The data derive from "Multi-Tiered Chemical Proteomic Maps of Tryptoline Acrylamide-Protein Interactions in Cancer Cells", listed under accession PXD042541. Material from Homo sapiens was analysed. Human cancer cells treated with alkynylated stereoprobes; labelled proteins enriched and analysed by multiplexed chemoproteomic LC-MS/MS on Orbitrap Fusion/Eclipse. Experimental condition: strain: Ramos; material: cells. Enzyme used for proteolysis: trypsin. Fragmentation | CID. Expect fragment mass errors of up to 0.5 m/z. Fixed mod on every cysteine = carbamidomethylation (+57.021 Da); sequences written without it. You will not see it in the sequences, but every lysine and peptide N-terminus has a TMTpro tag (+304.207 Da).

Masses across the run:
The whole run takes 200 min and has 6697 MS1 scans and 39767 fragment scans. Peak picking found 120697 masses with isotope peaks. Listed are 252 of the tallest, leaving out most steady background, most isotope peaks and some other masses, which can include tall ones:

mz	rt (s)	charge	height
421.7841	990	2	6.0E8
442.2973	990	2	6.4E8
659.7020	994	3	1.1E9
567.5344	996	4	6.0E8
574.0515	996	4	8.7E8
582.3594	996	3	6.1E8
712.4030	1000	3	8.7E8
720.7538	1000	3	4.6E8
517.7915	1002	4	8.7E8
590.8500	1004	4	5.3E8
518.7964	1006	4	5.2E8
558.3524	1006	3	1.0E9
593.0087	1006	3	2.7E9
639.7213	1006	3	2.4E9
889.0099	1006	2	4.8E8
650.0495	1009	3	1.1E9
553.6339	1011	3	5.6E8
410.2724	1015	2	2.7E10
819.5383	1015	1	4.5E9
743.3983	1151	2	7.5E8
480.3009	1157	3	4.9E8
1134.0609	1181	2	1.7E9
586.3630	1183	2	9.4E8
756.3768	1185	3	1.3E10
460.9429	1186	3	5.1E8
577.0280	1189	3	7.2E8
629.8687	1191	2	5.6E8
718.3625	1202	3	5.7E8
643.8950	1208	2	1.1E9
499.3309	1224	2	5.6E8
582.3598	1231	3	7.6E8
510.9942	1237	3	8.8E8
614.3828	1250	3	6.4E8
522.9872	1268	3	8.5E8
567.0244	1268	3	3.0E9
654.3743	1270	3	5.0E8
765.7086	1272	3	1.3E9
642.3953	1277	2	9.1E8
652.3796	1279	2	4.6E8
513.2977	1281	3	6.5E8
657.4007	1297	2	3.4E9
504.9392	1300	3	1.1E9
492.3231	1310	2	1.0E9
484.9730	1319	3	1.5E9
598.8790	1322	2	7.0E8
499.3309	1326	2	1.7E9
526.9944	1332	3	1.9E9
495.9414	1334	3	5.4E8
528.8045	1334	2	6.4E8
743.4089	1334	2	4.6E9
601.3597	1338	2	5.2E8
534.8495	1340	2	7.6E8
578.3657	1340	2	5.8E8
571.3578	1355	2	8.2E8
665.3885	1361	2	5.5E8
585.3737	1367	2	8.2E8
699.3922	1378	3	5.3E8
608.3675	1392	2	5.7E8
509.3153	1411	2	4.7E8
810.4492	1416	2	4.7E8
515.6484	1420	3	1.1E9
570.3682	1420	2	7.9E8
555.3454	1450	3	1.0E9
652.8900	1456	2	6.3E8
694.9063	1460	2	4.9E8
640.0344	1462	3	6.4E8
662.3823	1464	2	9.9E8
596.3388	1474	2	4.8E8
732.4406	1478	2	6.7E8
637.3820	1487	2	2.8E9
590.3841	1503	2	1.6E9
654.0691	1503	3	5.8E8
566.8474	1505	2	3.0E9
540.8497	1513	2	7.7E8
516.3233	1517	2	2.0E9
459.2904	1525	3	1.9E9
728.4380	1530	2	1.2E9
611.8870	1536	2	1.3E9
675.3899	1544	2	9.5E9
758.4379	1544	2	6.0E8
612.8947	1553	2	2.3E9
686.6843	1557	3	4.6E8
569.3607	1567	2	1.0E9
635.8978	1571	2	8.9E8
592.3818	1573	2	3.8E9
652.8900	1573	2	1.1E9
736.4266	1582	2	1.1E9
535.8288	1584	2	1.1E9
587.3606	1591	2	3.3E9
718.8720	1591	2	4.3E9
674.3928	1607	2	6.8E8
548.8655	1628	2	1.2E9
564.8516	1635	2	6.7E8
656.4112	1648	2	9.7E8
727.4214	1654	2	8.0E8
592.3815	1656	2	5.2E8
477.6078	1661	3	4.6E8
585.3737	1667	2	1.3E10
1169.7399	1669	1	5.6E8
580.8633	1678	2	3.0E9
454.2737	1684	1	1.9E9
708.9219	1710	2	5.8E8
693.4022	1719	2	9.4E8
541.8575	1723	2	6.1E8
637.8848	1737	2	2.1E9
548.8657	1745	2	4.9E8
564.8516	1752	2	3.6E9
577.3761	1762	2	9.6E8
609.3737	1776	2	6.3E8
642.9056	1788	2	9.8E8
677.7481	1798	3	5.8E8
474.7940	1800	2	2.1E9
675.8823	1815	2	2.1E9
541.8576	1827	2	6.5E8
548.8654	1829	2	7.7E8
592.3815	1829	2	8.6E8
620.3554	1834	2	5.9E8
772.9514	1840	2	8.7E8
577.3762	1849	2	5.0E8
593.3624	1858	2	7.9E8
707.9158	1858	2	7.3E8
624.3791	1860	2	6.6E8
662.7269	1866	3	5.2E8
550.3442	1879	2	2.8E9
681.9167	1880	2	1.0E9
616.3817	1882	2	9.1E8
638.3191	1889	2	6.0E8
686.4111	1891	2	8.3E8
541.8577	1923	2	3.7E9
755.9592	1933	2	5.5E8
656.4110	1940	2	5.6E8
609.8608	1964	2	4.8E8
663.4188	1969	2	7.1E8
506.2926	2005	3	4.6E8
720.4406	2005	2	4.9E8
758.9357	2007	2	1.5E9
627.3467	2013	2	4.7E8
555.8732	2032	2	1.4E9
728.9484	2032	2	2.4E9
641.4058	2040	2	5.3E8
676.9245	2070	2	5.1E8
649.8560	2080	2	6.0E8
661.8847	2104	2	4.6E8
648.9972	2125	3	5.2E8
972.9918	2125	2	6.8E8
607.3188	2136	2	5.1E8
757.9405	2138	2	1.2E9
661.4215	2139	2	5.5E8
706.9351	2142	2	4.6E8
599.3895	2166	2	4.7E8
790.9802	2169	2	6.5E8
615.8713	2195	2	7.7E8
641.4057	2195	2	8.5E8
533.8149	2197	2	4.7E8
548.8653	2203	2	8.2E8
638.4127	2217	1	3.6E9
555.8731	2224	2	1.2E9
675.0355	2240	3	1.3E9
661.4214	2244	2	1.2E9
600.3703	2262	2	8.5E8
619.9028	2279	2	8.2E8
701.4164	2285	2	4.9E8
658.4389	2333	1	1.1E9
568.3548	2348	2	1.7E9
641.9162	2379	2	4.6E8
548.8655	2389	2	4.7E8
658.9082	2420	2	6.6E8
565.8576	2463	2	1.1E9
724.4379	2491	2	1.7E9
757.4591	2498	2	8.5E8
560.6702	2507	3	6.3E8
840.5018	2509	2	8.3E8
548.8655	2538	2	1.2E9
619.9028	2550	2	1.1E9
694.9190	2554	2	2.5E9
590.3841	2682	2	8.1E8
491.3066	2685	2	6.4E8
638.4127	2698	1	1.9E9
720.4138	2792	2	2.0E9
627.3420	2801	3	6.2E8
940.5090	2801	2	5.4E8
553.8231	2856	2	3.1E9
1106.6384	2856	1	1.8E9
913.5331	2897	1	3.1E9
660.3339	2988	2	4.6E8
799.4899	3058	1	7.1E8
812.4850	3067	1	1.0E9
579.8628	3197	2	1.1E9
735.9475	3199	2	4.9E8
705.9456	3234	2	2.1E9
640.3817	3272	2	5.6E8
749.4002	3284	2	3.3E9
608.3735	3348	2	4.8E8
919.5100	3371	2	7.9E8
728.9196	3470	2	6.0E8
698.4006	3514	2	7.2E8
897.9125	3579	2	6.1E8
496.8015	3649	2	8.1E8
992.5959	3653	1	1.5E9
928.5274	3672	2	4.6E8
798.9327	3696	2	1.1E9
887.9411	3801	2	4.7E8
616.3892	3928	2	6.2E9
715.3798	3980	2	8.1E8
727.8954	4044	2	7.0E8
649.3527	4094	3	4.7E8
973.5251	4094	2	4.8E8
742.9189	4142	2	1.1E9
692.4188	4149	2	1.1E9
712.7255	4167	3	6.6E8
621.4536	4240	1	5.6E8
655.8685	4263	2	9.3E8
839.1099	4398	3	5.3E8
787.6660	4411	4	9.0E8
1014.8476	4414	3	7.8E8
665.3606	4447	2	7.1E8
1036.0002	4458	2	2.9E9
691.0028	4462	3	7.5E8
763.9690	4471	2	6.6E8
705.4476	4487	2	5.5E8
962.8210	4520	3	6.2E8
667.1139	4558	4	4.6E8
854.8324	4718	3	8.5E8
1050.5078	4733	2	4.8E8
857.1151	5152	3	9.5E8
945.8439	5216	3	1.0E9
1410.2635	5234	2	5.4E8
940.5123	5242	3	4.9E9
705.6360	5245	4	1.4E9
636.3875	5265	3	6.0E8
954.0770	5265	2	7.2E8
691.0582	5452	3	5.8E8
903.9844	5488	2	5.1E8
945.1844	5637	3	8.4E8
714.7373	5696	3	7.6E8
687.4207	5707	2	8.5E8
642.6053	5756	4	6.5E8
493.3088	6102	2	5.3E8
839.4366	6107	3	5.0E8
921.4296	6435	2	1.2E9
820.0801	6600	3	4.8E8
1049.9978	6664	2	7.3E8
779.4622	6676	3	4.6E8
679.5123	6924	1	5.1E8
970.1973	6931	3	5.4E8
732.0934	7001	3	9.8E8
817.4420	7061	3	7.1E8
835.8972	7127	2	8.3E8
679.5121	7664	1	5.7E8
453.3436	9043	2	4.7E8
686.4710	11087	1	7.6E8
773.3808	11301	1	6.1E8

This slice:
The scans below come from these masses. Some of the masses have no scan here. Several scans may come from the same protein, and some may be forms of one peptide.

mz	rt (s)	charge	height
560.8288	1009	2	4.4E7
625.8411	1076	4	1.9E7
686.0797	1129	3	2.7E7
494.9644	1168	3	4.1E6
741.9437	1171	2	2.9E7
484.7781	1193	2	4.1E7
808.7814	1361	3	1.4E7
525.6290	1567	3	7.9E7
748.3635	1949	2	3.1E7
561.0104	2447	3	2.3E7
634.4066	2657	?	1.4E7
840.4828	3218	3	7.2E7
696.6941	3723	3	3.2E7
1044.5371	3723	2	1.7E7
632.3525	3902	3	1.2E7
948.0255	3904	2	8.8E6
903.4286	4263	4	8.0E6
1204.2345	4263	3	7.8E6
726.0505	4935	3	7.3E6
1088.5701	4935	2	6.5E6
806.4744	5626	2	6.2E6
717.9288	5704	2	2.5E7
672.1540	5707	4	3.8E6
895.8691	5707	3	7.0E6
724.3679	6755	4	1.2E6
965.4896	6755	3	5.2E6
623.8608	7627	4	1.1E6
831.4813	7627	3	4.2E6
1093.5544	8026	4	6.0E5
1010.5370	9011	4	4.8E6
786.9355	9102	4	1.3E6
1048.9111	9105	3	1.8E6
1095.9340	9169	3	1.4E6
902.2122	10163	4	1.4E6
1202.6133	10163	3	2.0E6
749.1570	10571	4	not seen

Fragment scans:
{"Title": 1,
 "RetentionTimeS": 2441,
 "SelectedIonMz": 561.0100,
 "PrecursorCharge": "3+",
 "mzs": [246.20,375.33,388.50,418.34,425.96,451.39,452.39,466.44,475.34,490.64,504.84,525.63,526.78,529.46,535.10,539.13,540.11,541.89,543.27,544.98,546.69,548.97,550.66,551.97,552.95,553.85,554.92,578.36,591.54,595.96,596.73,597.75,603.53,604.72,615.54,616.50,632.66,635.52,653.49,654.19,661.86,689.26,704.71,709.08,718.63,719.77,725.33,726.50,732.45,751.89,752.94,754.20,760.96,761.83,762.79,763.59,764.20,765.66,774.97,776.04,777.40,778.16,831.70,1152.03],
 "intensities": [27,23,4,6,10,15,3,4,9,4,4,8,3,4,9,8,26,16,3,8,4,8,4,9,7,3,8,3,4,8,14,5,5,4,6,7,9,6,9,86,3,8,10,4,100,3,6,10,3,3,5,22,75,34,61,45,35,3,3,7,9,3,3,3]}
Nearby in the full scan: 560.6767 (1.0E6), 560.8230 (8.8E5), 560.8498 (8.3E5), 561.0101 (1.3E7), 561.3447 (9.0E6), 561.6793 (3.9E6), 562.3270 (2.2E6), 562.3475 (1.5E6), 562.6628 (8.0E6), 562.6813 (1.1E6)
Annotation:
- 246.20: y2 +AR
- 375.33: y3 +E
- 732.45: y6 +ELD
- 632.66: y8++ +KV
- 418.34: b1 +L
- 425.96: b2++ +K
- 475.34: b3++ +V
- 540.11: b4++ +E
- 596.73: b5++ +L
- 654.19: b6++ +D
- 718.63: b7++ +E
- 754.20: b8++ +A
Best match: LKVELDEAR - near certain
Source protein: Protein Spindly (SPDL1, Q96EA4)

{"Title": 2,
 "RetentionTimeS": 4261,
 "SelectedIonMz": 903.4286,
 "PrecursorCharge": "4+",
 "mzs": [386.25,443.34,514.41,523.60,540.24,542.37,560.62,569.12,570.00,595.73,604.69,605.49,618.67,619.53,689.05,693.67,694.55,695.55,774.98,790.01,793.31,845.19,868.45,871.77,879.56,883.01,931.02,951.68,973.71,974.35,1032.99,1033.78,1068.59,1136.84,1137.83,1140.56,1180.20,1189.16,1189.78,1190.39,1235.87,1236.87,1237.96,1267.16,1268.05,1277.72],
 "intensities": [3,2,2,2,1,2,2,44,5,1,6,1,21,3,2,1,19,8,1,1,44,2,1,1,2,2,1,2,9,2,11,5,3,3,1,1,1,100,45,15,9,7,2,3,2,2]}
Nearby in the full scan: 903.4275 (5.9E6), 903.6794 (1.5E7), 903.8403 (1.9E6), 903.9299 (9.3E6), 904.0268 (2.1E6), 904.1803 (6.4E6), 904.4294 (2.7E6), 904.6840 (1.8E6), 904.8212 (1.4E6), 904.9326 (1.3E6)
Annotation:
- 542.37: y6
- 694.55: b4
- 1136.84: b8
- 569.12: b8++
- 1235.87: b9 +V
- 618.67: b9++
- 695.55: b4 13C
- 1137.83: b8 13C
- 1236.87: b9 13C
Best match: FGGQPCQGVPGSAPCGQAGDTWSPDLHPVGGGR - very likely
Source protein: Protein FAM53B (FAM53B, Q14153)

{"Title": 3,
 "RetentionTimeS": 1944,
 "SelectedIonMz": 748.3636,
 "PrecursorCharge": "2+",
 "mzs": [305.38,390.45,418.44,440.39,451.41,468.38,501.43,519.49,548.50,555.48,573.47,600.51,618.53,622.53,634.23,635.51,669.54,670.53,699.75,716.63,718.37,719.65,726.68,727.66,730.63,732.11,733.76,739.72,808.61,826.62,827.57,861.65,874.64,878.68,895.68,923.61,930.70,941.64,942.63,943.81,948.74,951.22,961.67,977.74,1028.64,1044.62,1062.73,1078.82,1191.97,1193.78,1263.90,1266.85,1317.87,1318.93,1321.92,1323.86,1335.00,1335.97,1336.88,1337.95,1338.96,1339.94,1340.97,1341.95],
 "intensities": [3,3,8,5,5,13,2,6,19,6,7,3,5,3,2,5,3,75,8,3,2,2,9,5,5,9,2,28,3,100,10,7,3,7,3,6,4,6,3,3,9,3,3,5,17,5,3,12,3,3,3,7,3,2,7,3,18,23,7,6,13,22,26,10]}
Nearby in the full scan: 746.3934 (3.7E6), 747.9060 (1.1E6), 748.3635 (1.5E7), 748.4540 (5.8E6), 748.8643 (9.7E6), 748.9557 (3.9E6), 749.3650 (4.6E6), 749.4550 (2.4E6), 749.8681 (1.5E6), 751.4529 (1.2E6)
Annotation:
- 622.53: y5
- 826.62: y7 +GF
- 941.64: y8 +N(deam)
- 1028.64: y9 +S
- 468.38: b1 +Y
- 555.48: b2 +S
- 670.53: b3 +N(deam)
- 874.64: b5 +GF
- 961.67: b6 +S
- 1062.73: b7 +T
- 1193.78: b8 +M
- 1321.92: b9 +Q
- 808.61: y7-H2O
- 923.61: y8-H2O
- 1044.62: b7-H2O
- 440.39: a1
- 739.72: p-H2O++
- 827.57: y7 13C
- 942.63: y8 13C
Best match: YSN(deam)GFSTMQR - near certain
Source protein: Protein FAM53B (FAM53B, Q14153)

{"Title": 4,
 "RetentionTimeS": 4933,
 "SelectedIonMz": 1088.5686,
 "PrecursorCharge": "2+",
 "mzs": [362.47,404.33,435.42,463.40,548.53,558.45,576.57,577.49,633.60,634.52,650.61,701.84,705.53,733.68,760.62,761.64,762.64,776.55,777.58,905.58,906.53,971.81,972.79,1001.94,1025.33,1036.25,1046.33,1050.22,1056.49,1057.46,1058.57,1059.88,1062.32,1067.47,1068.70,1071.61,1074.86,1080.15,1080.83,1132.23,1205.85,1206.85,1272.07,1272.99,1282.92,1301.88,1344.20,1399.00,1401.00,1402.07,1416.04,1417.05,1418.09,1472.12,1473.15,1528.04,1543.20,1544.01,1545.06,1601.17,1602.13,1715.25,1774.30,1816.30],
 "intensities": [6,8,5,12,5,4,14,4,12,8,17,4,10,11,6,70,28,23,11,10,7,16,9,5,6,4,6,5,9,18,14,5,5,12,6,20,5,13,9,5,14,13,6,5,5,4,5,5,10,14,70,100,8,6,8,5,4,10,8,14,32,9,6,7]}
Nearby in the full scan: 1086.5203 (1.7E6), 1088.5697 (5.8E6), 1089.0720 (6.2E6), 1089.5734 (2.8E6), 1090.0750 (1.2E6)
Annotation:
- 404.33: y4
- 705.53: y7 +ATE
- 776.55: y8 +A
- 905.58: y9 +E
- 1205.85: y11 +NW
- 1416.04: y13 +PL
- 1544.01: y14 +Q
- 1601.17: y15 +G
- 362.47: b1 +G
- 463.40: b2 +T
- 576.57: b3 +L
- 633.60: b4 +G
- 761.64: b5 +Q
- 971.81: b7 +PL
- 1272.07: b9 +NW
- 1401.00: b10 +E
- 1472.12: b11 +A
- 1543.20: b12 +A
- 1074.86: y10-NH3
- 1301.88: y12-NH3
- 1399.00: y13-NH3
- 558.45: b3-H2O
- 435.42: a2
- 548.53: a3
- 733.68: a5
- 1816.30: a15
- 577.49: b3 13C
- 762.64: b5 13C
- 777.58: y8 13C
- 906.53: y9 13C
- 972.79: b7 13C
- 1206.85: y11 13C
- 1272.99: b9 13C
- 1545.06: y14 13C
Best match: GTLGQPLNWEAATEAASR - near certain
Source protein: NAD-dependent protein deacetylase sirtuin-7 (SIRT7, Q9NRC8)

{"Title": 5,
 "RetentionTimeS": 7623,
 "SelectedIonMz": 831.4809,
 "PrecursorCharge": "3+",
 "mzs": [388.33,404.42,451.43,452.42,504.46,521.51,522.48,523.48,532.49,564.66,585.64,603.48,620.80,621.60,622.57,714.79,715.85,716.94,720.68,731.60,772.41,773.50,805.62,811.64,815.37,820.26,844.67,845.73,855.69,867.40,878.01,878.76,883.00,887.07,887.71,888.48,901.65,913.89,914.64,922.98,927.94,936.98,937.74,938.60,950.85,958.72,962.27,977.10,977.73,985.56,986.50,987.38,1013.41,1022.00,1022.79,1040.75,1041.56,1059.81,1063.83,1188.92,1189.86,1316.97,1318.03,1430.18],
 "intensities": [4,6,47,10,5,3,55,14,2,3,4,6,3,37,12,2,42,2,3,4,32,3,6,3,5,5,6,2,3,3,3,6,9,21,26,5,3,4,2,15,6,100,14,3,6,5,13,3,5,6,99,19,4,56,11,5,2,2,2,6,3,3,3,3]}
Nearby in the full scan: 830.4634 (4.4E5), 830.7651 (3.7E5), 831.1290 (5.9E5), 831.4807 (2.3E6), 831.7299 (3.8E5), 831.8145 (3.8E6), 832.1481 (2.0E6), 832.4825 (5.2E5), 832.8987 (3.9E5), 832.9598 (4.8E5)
Annotation:
- 451.43: y1 +K
- 522.48: y2 +A
- 621.60: y3 +V
- 720.68: y4 +V
- 1063.83: y7 +LDD
- 404.42: b1 +V
- 532.49: b2 +Q
- 731.60: b4 +AQ
- 844.67: b5 +L
- 958.72: b6 +N
- 1059.81: b7 +T
- 1316.97: b9 +EQ
- 715.85: b10++ +L
- 772.41: b11++ +L
- 887.07: b13++ +DD
- 936.98: b14++ +V
- 986.50: b15++ +V
- 1022.00: b16++ +A
- 452.42: y1 13C
- 523.48: y2 13C
- 622.57: y3 13C
- 845.73: b5 13C
- 1318.03: b9 13C
Best match: VQAQLNTEQLLDDVVAK - near certain
Source protein: UAP56-interacting factor (FYTTD1, Q96QD9)

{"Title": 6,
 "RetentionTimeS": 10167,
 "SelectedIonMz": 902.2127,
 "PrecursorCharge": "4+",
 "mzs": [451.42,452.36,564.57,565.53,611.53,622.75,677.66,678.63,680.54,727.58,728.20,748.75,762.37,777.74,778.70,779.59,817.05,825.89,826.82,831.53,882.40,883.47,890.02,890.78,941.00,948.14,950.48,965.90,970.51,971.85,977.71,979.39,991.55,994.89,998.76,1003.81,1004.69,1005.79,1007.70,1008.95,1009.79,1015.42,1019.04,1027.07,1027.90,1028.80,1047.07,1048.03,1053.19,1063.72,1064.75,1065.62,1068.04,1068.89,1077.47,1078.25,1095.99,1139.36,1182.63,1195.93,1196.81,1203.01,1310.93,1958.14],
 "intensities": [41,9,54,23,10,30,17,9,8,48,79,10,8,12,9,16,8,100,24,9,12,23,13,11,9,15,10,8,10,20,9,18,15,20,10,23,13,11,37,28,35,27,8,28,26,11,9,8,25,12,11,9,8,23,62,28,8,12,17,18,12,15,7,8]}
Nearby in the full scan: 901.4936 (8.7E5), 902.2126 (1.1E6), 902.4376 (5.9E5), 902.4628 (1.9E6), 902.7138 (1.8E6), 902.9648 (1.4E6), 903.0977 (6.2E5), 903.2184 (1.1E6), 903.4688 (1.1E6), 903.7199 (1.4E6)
Annotation:
- 451.42: y1 +K
- 564.57: y2 +L
- 677.66: y3 +I
- 748.75: y4 +A
- 727.58: y11++
- 825.89: y13++ +PV
- 883.47: y14++ +D
- 941.00: y15++ +D
- 1027.07: y17++ +GD
- 779.59: b4
- 1007.70: b6 +DL
- 1195.93: b8 +GM
- 1310.93: b9 +D
- 979.39: b15++
- 452.36: y1 13C
- 565.53: y2 13C
- 678.63: y3 13C
- 1196.81: b8 13C
Best match: TMLEDLGMDDEGDDDPVPLPNVNAAILK - near certain
Source protein: S-phase kinase-associated protein 1 (SKP1, P63208)

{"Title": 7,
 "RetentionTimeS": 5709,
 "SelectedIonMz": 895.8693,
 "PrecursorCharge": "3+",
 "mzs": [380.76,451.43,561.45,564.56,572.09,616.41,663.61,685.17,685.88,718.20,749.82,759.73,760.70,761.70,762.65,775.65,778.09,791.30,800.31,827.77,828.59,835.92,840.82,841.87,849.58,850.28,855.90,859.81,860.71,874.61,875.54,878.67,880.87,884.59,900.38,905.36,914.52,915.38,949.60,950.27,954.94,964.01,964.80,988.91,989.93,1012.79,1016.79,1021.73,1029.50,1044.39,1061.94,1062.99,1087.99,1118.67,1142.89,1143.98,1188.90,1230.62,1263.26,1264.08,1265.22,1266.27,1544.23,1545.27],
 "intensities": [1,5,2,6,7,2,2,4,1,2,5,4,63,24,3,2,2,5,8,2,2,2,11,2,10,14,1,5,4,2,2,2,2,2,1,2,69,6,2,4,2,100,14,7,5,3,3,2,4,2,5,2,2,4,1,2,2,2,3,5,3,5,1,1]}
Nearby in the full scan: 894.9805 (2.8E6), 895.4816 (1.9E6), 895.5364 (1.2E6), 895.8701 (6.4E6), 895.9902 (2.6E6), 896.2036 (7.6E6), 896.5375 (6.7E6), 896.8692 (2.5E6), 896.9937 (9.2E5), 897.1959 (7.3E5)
Annotation:
- 451.43: y1 +K
- 564.56: y2 +L
- 663.61: y3 +V
- 760.70: y4 +P
- 859.81: y5 +V
- 988.91: y6 +E
- 1087.99: y7 +V
- 1188.90: y8 +T
- 572.09: b4++
- 685.17: b6++ +PE
- 749.82: b7++ +E
- 800.31: b8++ +T
- 849.58: b9++ +V
- 964.01: b11++ +EV
- 1061.94: b13++ +PV
- 840.82: b9-H2O++
- 761.70: y4 13C
- 989.93: y6 13C
Best match: LKYEPEETVEVPVLK - near certain
Source protein: Protein Spindly (SPDL1, Q96EA4)

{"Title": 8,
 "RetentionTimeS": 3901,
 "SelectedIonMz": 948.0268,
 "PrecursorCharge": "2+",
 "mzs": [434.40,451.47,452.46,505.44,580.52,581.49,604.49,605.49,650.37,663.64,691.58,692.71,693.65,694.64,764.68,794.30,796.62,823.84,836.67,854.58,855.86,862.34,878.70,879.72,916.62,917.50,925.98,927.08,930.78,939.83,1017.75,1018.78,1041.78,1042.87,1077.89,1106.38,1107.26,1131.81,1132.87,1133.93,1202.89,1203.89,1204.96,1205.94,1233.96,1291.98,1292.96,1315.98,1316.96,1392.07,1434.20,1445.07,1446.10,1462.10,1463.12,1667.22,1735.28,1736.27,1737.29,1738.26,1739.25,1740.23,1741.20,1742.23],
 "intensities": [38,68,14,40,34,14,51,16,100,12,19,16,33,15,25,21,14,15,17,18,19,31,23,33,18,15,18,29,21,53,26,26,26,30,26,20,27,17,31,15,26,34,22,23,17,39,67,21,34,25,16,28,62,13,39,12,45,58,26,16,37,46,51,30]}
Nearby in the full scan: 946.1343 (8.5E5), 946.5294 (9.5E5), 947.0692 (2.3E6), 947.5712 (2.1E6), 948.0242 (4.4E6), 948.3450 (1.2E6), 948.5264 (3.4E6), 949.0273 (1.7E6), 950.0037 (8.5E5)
Annotation:
- 451.47: y1 +K
- 580.52: y2 +E
- 693.65: y3 +L
- 764.68: y4 +A
- 878.70: y5 +N
- 1041.78: y6 +Y
- 1291.98: y8 +SY
- 434.40: b1 +E
- 505.44: b2 +A
- 604.49: b3 +V
- 691.58: b4 +S
- 854.58: b5 +Y
- 1017.75: b6 +Y
- 1131.81: b7 +N
- 836.67: b5-H2O
- 452.46: y1 13C
- 581.49: y2 13C
- 605.49: b3 13C
- 694.64: y3 13C
Best match: EAVSYYNALEK - near certain
Source protein: Protein Spindly (SPDL1, Q96EA4)

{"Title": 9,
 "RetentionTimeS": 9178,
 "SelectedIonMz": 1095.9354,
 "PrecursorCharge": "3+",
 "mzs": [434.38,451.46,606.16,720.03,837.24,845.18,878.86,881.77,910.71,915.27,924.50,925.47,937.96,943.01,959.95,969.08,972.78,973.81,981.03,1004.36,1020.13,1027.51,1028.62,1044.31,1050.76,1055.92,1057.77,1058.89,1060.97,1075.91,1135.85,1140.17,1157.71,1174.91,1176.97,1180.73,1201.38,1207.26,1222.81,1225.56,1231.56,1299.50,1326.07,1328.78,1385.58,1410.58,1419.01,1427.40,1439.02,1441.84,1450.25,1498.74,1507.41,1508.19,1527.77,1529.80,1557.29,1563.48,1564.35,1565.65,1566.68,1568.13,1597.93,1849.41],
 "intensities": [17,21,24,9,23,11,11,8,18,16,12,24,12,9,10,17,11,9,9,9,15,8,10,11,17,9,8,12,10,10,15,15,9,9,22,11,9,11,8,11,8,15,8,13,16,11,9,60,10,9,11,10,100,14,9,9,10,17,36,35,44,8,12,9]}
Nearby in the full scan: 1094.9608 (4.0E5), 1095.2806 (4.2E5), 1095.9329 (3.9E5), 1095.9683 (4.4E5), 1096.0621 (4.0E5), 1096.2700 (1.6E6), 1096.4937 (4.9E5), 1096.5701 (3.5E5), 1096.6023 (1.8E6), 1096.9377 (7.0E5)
Annotation:
- 1439.02: y9
- 925.47: y13++
- 1157.71: y17++
- 434.38: b1 +E
- 1222.81: b8
- 924.50: b14++
- 981.03: b15++ +L
Best match: EPVQTLYSQSPALELDKFLEDVR - very likely
Source protein: Nuclear receptor-binding protein (NRBP1, Q9UHY1)

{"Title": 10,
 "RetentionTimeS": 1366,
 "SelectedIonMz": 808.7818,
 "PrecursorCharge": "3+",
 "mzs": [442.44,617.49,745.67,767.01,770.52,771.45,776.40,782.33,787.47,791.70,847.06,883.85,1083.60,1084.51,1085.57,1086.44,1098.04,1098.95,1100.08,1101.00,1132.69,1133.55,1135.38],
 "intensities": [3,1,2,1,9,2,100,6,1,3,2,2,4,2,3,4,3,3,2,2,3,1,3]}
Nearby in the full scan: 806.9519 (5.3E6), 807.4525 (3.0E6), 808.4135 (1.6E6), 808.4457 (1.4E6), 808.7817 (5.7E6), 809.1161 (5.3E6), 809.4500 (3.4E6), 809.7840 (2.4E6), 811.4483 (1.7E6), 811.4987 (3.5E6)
Annotation: no assignments
Best match: unknown

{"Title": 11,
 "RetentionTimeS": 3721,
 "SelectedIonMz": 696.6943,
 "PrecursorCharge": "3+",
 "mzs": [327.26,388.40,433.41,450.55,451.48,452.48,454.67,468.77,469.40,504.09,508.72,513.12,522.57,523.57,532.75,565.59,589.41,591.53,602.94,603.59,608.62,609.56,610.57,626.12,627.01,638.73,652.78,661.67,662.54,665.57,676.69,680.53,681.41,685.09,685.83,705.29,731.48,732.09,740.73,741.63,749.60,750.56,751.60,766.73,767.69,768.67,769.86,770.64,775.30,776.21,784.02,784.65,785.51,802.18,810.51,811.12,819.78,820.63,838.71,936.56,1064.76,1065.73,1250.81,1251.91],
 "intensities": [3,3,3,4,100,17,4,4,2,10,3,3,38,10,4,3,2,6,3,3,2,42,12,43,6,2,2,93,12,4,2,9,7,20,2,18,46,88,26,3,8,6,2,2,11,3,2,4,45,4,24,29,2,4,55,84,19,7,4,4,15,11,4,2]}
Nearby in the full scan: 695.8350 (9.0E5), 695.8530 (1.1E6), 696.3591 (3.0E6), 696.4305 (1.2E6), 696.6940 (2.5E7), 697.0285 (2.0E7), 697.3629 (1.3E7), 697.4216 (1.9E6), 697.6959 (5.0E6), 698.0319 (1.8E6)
Annotation:
- 451.48: y1 +K
- 522.57: y2 +A
- 609.56: y3 +S
- 680.53: y4 +A
- 767.69: y5 +S
- 838.71: y6 +A
- 513.12: y7++ +W
- 433.41: b1 +Q
- 936.56: b5
- 1064.76: b6 +Q
- 1250.81: b7 +W
- 626.12: b7++
- 661.67: b8++ +A
- 705.29: b9++ +S
- 740.73: b10++ +A
- 784.02: b11++ +S
- 591.53: y3-H2O
- 749.60: y5-H2O
- 504.09: y7-H2O++
- 731.48: b10-H2O++
- 775.30: b11-H2O++
- 810.51: b12-H2O++
- 819.78: b12++ or y12-H2O++
- 452.48: y1 13C
- 523.57: y2 13C
- 610.57: y3 13C
- 768.67: y5 13C
- 1065.73: b6 13C
- 1251.91: b7 13C
Best match: QSDDWQWASASAK - near certain
Source protein: HAUS augmin-like complex subunit 7 (HAUS7, Q99871)

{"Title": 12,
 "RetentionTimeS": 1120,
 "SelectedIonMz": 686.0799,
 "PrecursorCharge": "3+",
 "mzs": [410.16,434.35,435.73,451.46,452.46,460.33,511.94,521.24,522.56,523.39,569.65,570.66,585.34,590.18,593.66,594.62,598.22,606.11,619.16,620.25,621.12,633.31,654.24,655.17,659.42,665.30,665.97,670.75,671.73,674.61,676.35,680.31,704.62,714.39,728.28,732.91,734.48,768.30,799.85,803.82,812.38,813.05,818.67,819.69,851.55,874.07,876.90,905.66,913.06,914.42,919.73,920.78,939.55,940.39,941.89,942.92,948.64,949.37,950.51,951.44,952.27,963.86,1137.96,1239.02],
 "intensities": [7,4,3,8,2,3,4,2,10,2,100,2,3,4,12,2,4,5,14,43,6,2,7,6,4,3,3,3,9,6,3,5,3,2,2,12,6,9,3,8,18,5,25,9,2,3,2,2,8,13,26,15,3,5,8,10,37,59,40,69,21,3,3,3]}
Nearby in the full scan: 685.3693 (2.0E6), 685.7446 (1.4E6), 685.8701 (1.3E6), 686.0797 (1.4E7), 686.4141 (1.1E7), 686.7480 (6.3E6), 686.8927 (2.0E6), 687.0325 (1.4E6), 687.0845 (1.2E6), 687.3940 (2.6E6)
Annotation:
- 451.46: y1 +K
- 522.56: y2 +A
- 593.66: y3 +A
- 818.67: y5 +PQ
- 919.73: y6 +T
- 812.38: y10++
- 511.94: b4++
- 1137.96: b5 +D
- 569.65: b5++
- 1239.02: b6 +T
- 620.25: b6++
- 732.91: b8++ +PQ
- 768.30: b9++ +A
- 704.62: y4-NH3
- 452.46: y1 13C
- 523.39: y2 13C
- 594.62: y3 13C
- 819.69: y5 13C
- 920.78: y6 13C
Best match: EGVKDTPQAAK - near certain
Source protein: Zinc finger CCCH domain-containing protein 8 (ZC3H8, Q8N5P1)

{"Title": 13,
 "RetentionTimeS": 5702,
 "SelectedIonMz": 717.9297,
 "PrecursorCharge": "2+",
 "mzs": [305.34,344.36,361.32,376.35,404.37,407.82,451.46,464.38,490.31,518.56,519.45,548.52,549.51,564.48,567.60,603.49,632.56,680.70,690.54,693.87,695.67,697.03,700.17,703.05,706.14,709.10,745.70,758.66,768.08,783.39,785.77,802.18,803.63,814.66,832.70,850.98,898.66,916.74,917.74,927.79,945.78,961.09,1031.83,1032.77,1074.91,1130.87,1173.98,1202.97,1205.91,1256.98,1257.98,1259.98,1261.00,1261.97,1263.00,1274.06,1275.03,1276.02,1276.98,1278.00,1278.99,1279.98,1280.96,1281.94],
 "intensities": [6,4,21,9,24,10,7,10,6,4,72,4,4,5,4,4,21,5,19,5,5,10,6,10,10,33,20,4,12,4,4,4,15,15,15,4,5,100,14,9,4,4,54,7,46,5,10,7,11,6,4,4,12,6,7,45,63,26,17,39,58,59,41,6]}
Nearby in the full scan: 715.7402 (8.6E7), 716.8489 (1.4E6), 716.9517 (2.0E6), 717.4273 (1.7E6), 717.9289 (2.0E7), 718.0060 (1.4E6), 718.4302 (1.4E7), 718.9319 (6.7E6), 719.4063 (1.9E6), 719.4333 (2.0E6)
Annotation:
- 361.32: y3 +VSR
- 490.31: y4 +E
- 603.49: y5 +L
- 690.54: y6 +S
- 803.63: y7 +L
- 916.74: y8 +L
- 1031.83: y9 +D
- 404.37: b1 +V
- 519.45: b2 +D
- 632.56: b3 +L
- 745.70: b4 +L
- 832.70: b5 +S
- 945.78: b6 +L
- 1074.91: b7 +E
- 1173.98: b8 +V
- 1261.00: b9 +S
- 344.36: y3-NH3
- 898.66: y8-H2O
- 814.66: b5-H2O
- 927.79: b6-H2O
- 376.35: a1
- 709.10: p-H2O++
- 917.74: y8 13C
- 1032.77: y9 13C
- 1261.97: b9 13C
Best match: VDLLSLEVSR - near certain
Source protein: BEN domain-containing protein 3 (BEND3, Q5T5X7)

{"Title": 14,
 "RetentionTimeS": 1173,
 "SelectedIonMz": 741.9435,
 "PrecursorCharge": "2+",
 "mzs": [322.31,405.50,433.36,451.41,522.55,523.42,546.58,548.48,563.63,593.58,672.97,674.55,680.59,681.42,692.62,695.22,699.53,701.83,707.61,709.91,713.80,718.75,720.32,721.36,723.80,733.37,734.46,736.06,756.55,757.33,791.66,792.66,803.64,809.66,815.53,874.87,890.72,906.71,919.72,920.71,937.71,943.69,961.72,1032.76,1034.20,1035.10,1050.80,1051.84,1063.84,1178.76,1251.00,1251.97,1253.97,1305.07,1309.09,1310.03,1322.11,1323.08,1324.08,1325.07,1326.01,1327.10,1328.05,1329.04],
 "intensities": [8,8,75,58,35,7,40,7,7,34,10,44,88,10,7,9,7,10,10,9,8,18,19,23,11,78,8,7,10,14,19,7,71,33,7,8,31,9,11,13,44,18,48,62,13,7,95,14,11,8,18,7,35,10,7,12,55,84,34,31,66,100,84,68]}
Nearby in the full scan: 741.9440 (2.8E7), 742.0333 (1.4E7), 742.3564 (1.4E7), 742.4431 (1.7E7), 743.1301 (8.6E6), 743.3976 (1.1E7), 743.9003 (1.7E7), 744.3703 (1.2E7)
Annotation:
- 451.41: y1 +K
- 522.55: y2 +A
- 593.58: y3 +A
- 680.59: y4 +S
- 809.66: y5 +E
- 937.71: y6 +Q
- 1050.80: y7 +L
- 433.36: b1 +Q
- 546.58: b2 +L
- 674.55: b3 +Q
- 803.64: b4 +E
- 890.72: b5 +S
- 961.72: b6 +A
- 1032.76: b7 +A
- 791.66: y5-H2O
- 919.72: y6-H2O
- 920.71: y6-NH3
- 943.69: b6-H2O
- 733.37: p-H2O++
- 523.42: y2 13C
- 681.42: y4 13C
- 1051.84: y7 13C
Best match: QLQESAAK - near certain
Source protein: HAUS augmin-like complex subunit 7 (HAUS7, Q99871)

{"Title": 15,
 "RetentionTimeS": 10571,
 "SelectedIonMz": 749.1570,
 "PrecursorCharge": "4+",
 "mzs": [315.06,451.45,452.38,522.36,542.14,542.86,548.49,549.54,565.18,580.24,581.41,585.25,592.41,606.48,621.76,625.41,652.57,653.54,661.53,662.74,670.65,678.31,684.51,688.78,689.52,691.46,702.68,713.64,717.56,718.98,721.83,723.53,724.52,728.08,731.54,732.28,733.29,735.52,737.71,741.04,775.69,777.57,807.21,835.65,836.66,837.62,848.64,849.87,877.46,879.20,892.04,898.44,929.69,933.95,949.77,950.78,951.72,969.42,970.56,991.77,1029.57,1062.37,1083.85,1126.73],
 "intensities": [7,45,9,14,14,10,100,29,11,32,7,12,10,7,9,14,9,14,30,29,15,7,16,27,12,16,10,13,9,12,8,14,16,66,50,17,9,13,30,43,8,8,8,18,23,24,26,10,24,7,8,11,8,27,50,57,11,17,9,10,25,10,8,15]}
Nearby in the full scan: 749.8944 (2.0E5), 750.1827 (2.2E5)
Annotation:
- 451.45: y1 +K
- 580.24: y2 +E
- 929.69: y5 +GEY
- 678.31: y9++
- 807.21: y11++ +EE
- 835.65: y12++ +G
- 892.04: y13++ +L
- 606.48: b7++
- 969.42: b14++
- 684.51: a3
Best match: FFLEEIQLGEELLAQGEYEK - very likely
Source protein: Mitochondrial import receptor subunit TOM20 homolog (TOMM20, Q15388)

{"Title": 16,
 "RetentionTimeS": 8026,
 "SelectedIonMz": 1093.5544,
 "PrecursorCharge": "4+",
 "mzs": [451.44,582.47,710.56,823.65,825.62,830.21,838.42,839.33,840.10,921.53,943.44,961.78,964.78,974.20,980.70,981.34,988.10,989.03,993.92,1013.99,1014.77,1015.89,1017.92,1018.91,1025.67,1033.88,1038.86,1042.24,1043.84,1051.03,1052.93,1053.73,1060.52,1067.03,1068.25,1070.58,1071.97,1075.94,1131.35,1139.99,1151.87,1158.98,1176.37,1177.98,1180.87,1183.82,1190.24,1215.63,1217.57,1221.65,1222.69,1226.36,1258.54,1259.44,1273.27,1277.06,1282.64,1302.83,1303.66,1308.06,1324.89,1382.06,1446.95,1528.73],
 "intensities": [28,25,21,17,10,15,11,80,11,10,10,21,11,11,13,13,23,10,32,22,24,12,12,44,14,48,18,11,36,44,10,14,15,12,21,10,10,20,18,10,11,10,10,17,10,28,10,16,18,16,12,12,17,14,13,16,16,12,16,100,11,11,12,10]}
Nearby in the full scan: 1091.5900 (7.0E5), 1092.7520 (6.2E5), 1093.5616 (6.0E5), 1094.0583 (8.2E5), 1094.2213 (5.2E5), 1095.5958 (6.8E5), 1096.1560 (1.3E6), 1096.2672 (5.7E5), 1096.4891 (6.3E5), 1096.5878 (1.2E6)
Annotation:
- 451.44: y1 +K
- 582.47: y2 +M
- 710.56: y3 +Q
- 823.65: y4 +L
- 1158.98: y25+++
- 839.33: b9++
- 980.70: b12++ +PSV
- 1217.57: b17++
- 1446.95: b21++
- 1528.73: b22++ +Y
- 1151.87: b16-H2O++
Best match: NLYDSMESKPSVDSGTLEDNTYYTDLLQMK at M+1 - toss-up; alternatively N(deam)LYDSMESKPSVDSGTLEDNTYYTDLLQMK - long shot
The 1 Da shift has two readings: isotope or deamidation.
Source protein: Protein Spindly (SPDL1, Q96EA4), if the peptide is right

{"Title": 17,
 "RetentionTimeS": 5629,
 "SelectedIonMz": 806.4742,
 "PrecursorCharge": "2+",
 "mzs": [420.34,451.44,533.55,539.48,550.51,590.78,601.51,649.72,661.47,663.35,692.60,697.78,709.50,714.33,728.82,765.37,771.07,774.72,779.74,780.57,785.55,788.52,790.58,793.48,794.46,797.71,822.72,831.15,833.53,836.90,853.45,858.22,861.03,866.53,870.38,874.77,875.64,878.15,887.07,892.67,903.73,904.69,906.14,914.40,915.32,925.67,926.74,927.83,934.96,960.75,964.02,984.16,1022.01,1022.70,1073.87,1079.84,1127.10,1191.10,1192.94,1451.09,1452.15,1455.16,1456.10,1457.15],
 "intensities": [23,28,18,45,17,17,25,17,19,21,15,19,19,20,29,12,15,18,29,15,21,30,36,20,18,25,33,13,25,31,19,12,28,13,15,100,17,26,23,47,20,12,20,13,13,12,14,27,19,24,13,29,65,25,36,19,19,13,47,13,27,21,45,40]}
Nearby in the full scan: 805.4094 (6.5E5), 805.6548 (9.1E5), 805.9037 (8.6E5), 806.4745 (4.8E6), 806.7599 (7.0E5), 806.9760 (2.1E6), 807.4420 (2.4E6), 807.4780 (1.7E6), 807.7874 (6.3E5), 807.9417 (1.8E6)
Annotation:
- 539.48: y5
- 709.50: y7 +GI
- 822.72: y8 +I
- 1079.84: y10 +QE
- 1192.94: y11 +L
- 420.34: b1 +D
- 533.55: b2 +L
- 661.47: b3 +Q
- 790.58: b4 +E
- 903.73: b5 +I
- 960.75: b6 +G
- 1073.87: b7 +I
- 692.60: y7-NH3
- 797.71: p-H2O++
- 904.69: b5 13C
Best match: DLQEIGIPLGPR - near certain
Source protein: Triacylglycerol hydrolase DDHD2 (DDHD2, O94830)

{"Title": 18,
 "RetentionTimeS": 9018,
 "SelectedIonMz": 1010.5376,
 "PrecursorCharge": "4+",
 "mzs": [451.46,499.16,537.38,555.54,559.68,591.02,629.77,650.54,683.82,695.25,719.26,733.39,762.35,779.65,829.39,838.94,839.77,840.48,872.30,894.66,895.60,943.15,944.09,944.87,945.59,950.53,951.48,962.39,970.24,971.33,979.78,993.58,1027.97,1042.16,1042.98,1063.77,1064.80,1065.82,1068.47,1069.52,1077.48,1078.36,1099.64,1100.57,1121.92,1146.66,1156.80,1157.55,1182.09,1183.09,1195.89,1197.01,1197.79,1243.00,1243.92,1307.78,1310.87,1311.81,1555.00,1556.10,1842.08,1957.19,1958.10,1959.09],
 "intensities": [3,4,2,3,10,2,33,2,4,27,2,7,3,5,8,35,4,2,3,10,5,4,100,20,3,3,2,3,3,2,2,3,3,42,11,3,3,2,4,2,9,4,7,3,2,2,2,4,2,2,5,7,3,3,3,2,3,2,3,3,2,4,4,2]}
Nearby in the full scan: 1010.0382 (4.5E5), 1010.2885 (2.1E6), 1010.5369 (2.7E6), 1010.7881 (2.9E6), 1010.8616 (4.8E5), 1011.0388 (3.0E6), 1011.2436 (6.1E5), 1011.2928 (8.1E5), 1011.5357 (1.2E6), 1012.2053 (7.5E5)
Against scan 6, the neutral mass is about 433.30 Da heavier. The peaks in common include that scan's b4, b8, b9 and y1. Moved by the same mass, divided by the ion's charge: that scan's y11++ to 944.09 (y12++ here), y13++ to 1042.16 (y14++ here), y15++ to 1157.55 (y16++ here).
Annotation:
- 451.46: y1 +K
- 499.16: y3++ +LK
- 555.54: y4++ +I
- 838.94: y10++
- 944.09: y12++ +PL
- 1042.16: y14++ +PV
- 695.25: y14+++
- 1157.55: y16++ +DD
- 650.54: b3 +TML
- 779.65: b4 +E
- 894.66: b5 +D
- 1064.80: b7 +LG
- 1195.89: b8 +M
- 1310.87: b9 +D
- 1555.00: b11 +DE
- 1842.08: b14 +GDD
- 1957.19: b15 +D
- 970.24: b15-H2O++
- 895.60: b5 13C
- 1065.82: b7 13C
- 1311.81: b9 13C
- 1556.10: b11 13C
- 1958.10: b15 13C
Best match: TMLEDLGMDDEGDDDPVPLPNVN(deam)AAILKK - likely; alternatively TMLEDLGMDDEGDDDPVPLPN(deam)VNAAILKK - long shot
The peaks do not settle the modification site.
Source protein: S-phase kinase-associated protein 1 (SKP1, P63208)

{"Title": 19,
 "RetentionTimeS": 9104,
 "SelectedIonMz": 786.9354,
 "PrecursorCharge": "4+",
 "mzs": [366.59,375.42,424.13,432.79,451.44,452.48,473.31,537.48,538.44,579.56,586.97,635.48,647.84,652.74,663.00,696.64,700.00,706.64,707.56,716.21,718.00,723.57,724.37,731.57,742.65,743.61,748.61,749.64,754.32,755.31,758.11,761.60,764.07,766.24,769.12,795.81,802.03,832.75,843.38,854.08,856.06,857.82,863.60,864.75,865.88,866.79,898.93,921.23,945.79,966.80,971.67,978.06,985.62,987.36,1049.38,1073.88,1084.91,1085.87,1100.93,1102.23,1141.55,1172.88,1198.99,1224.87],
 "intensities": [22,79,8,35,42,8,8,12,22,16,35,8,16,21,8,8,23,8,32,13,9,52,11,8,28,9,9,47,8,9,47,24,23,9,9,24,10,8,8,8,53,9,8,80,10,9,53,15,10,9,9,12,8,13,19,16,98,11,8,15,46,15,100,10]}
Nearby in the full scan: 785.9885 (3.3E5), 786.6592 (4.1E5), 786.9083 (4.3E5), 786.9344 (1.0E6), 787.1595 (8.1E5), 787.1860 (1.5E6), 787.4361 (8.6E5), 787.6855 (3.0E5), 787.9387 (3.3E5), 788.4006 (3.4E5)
Annotation:
- 451.44: y1 +K
- 538.44: y2 +S
- 652.74: y3 +N
- 749.64: y4 +P
- 375.42: y4++
- 987.36: y15++
- 1100.93: y17++ +QV
- 832.75: b5
- 945.79: b6 +L
- 1073.88: b7 +Q
- 1172.88: b8 +V
- 921.23: b14++
- 1049.38: b16++ +QQ
- 1084.91: b17++ +A
- 1141.55: b18++ +L
- 1198.99: b19++ +D
- 635.48: y3-NH3
- 731.57: y4-H2O
- 864.75: y5 or b13++
- 452.48: y1 13C
Best match: VANQDLQVQLDQALQQALDPNSK - near certain
Source protein: Protein Spindly (SPDL1, Q96EA4)

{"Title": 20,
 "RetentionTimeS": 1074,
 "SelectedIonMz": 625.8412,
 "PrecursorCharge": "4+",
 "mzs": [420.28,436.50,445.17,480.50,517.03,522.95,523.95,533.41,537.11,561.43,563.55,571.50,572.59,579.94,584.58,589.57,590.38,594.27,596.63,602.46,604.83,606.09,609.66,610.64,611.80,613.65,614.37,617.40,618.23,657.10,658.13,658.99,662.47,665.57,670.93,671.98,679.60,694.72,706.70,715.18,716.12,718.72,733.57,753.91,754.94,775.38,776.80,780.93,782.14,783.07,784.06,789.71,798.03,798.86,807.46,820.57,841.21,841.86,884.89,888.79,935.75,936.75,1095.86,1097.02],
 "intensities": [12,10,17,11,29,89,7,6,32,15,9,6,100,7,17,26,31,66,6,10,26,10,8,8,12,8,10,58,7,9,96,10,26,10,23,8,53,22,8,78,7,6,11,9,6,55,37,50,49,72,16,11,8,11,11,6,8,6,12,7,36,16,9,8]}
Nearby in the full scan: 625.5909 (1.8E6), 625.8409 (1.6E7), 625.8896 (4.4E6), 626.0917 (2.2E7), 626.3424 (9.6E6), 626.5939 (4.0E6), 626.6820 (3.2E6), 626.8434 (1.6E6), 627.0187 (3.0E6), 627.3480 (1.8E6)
Annotation:
- 888.79: y5
- 480.50: y6++ +A
- 572.59: y8++ +PS
- 658.13: y10++ +GN
- 715.18: y11++ +N
- 522.95: y12+++ +H
- 841.21: y13++ +D
- 884.89: y14++ +S
- 420.28: b1 +D
- 533.41: b2 +L
- 733.57: b4 +SI
- 820.57: b5 +S
- 935.75: b6 +D
- 537.11: b7++ +H
- 594.27: b8++ +N
- 679.60: b10++ +GN
- 798.03: b13-H2O++
- 590.38: y14+++ or y2-NH3
- 694.72: y17+++ or y3
- 936.75: b6 13C
Best match: DLSISDHNGNPSAPPSKR - near certain
Source protein: Protein FAM53B (FAM53B, Q14153)

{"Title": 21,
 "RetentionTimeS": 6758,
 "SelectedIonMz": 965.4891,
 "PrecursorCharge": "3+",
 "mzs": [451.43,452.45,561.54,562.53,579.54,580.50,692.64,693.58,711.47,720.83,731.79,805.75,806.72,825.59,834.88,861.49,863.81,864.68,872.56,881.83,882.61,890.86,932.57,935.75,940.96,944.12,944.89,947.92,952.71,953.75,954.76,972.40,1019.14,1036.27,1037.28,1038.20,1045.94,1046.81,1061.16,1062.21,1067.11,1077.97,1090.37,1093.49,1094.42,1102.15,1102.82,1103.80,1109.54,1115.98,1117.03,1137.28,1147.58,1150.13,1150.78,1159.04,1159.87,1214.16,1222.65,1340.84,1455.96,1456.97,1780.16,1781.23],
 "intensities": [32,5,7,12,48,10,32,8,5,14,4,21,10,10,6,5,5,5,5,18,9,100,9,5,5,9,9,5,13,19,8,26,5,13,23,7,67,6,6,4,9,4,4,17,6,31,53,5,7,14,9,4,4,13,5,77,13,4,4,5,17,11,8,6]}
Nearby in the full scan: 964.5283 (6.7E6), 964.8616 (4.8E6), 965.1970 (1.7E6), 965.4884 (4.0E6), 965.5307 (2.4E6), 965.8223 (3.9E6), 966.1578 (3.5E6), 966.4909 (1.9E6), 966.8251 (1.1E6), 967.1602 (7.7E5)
Annotation:
- 451.43: y1 +K
- 579.54: y2 +Q
- 692.64: y3 +I
- 805.75: y4 +L
- 952.71: y5 +F
- 1115.98: y6 +Y
- 720.83: y9++ +PNI
- 825.59: b5
- 953.75: b7 +GA
- 1340.84: b11
- 1455.96: b12 +D
- 1780.16: b15 +PNI
- 890.86: b15++
- 1045.94: b17++ +YF
- 1102.15: b18++ +L
- 1159.04: b19++ +I
- 1222.65: b20++ +Q
- 561.54: y2-H2O
- 864.68: b6-H2O
- 881.83: b15-H2O++
- 562.53: b2-H2O or y2-NH3
- 1093.49: b18-H2O++ or b9-H2O
- 452.45: y1 13C
- 693.58: y3 13C
- 806.72: y4 13C
- 954.76: b7 13C
- 1117.03: y6 13C
- 1456.97: b12 13C
- 1781.23: b15 13C
Best match: DCGSTGAGTDNDPNIYFLIQK - near certain
Source protein: BEN domain-containing protein 3 (BEND3, Q5T5X7)

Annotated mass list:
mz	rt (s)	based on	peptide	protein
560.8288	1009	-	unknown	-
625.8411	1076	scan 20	DLSISDHNGNPSAPPSKR	FAM53B
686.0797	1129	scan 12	EGVKDTPQAAK	ZC3H8
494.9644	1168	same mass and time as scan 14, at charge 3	QLQESAAK	HAUS7
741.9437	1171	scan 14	QLQESAAK	HAUS7
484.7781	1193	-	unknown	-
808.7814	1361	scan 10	unknown	-
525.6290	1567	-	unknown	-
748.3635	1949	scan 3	YSN(deam)GFSTMQR	FAM53B
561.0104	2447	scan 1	LKVELDEAR	SPDL1
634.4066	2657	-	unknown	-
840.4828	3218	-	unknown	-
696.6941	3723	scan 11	QSDDWQWASASAK	HAUS7
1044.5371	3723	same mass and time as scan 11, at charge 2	QSDDWQWASASAK	HAUS7
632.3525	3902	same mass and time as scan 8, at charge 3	EAVSYYNALEK	SPDL1
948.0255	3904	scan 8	EAVSYYNALEK	SPDL1
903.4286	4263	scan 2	FGGQPCQGVPGSAPCGQAGDTWSPDLHPVGGGR	FAM53B
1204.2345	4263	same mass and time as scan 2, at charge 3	FGGQPCQGVPGSAPCGQAGDTWSPDLHPVGGGR	FAM53B
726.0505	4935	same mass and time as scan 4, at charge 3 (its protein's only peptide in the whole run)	GTLGQPLNWEAATEAASR	SIRT7 (rests on one peptide)
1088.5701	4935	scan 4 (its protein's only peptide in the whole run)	GTLGQPLNWEAATEAASR	SIRT7 (rests on one peptide)
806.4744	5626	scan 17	DLQEIGIPLGPR	DDHD2
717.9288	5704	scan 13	VDLLSLEVSR	BEND3
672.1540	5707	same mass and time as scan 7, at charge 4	LKYEPEETVEVPVLK	SPDL1
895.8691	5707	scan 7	LKYEPEETVEVPVLK	SPDL1
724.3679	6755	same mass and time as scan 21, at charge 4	DCGSTGAGTDNDPNIYFLIQK	BEND3
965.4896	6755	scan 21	DCGSTGAGTDNDPNIYFLIQK	BEND3
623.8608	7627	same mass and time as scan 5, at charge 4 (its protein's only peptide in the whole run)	VQAQLNTEQLLDDVVAK	FYTTD1 (rests on one peptide)
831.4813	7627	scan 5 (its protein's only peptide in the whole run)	VQAQLNTEQLLDDVVAK	FYTTD1 (rests on one peptide)
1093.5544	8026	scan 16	NLYDSMESKPSVDSGTLEDNTYYTDLLQMK at M+1 (uncertain)	SPDL1, if the peptide is right
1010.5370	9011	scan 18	TMLEDLGMDDEGDDDPVPLPNVN(deam)AAILKK (site uncertain)	SKP1
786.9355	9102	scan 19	VANQDLQVQLDQALQQALDPNSK	SPDL1
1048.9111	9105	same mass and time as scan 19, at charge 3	VANQDLQVQLDQALQQALDPNSK	SPDL1
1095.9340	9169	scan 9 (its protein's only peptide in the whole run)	EPVQTLYSQSPALELDKFLEDVR	NRBP1 (rests on one peptide)
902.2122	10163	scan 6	TMLEDLGMDDEGDDDPVPLPNVNAAILK	SKP1
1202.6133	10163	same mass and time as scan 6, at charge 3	TMLEDLGMDDEGDDDPVPLPNVNAAILK	SKP1
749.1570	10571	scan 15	FFLEEIQLGEELLAQGEYEK	TOMM20

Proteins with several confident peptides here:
- Scans 1, 7, 8 and 19: 4 peptides of Protein Spindly (SPDL1, Q96EA4). These scans cover residues 116-124, 218-228, 231-253 and 436-450 of its 605 residues. Scan 16 may belong here too.
- Scans 2, 3 and 20: 3 peptides of Protein FAM53B (FAM53B, Q14153). These scans cover residues 95-112, 155-164 and 190-222 of its 422 residues.
- Scans 6 and 18: 2 peptides of S-phase kinase-associated protein 1 (SKP1, P63208). These scans cover residues 29-57 of its 163 residues.
- Scans 11 and 14: 2 peptides of HAUS augmin-like complex subunit 7 (HAUS7, Q99871). These scans cover residues 196-208 and 221-228 of its 358 residues.
- Scans 13 and 21: 2 peptides of BEN domain-containing protein 3 (BEND3, Q5T5X7). These scans cover residues 178-198 and 217-226 of its 828 residues.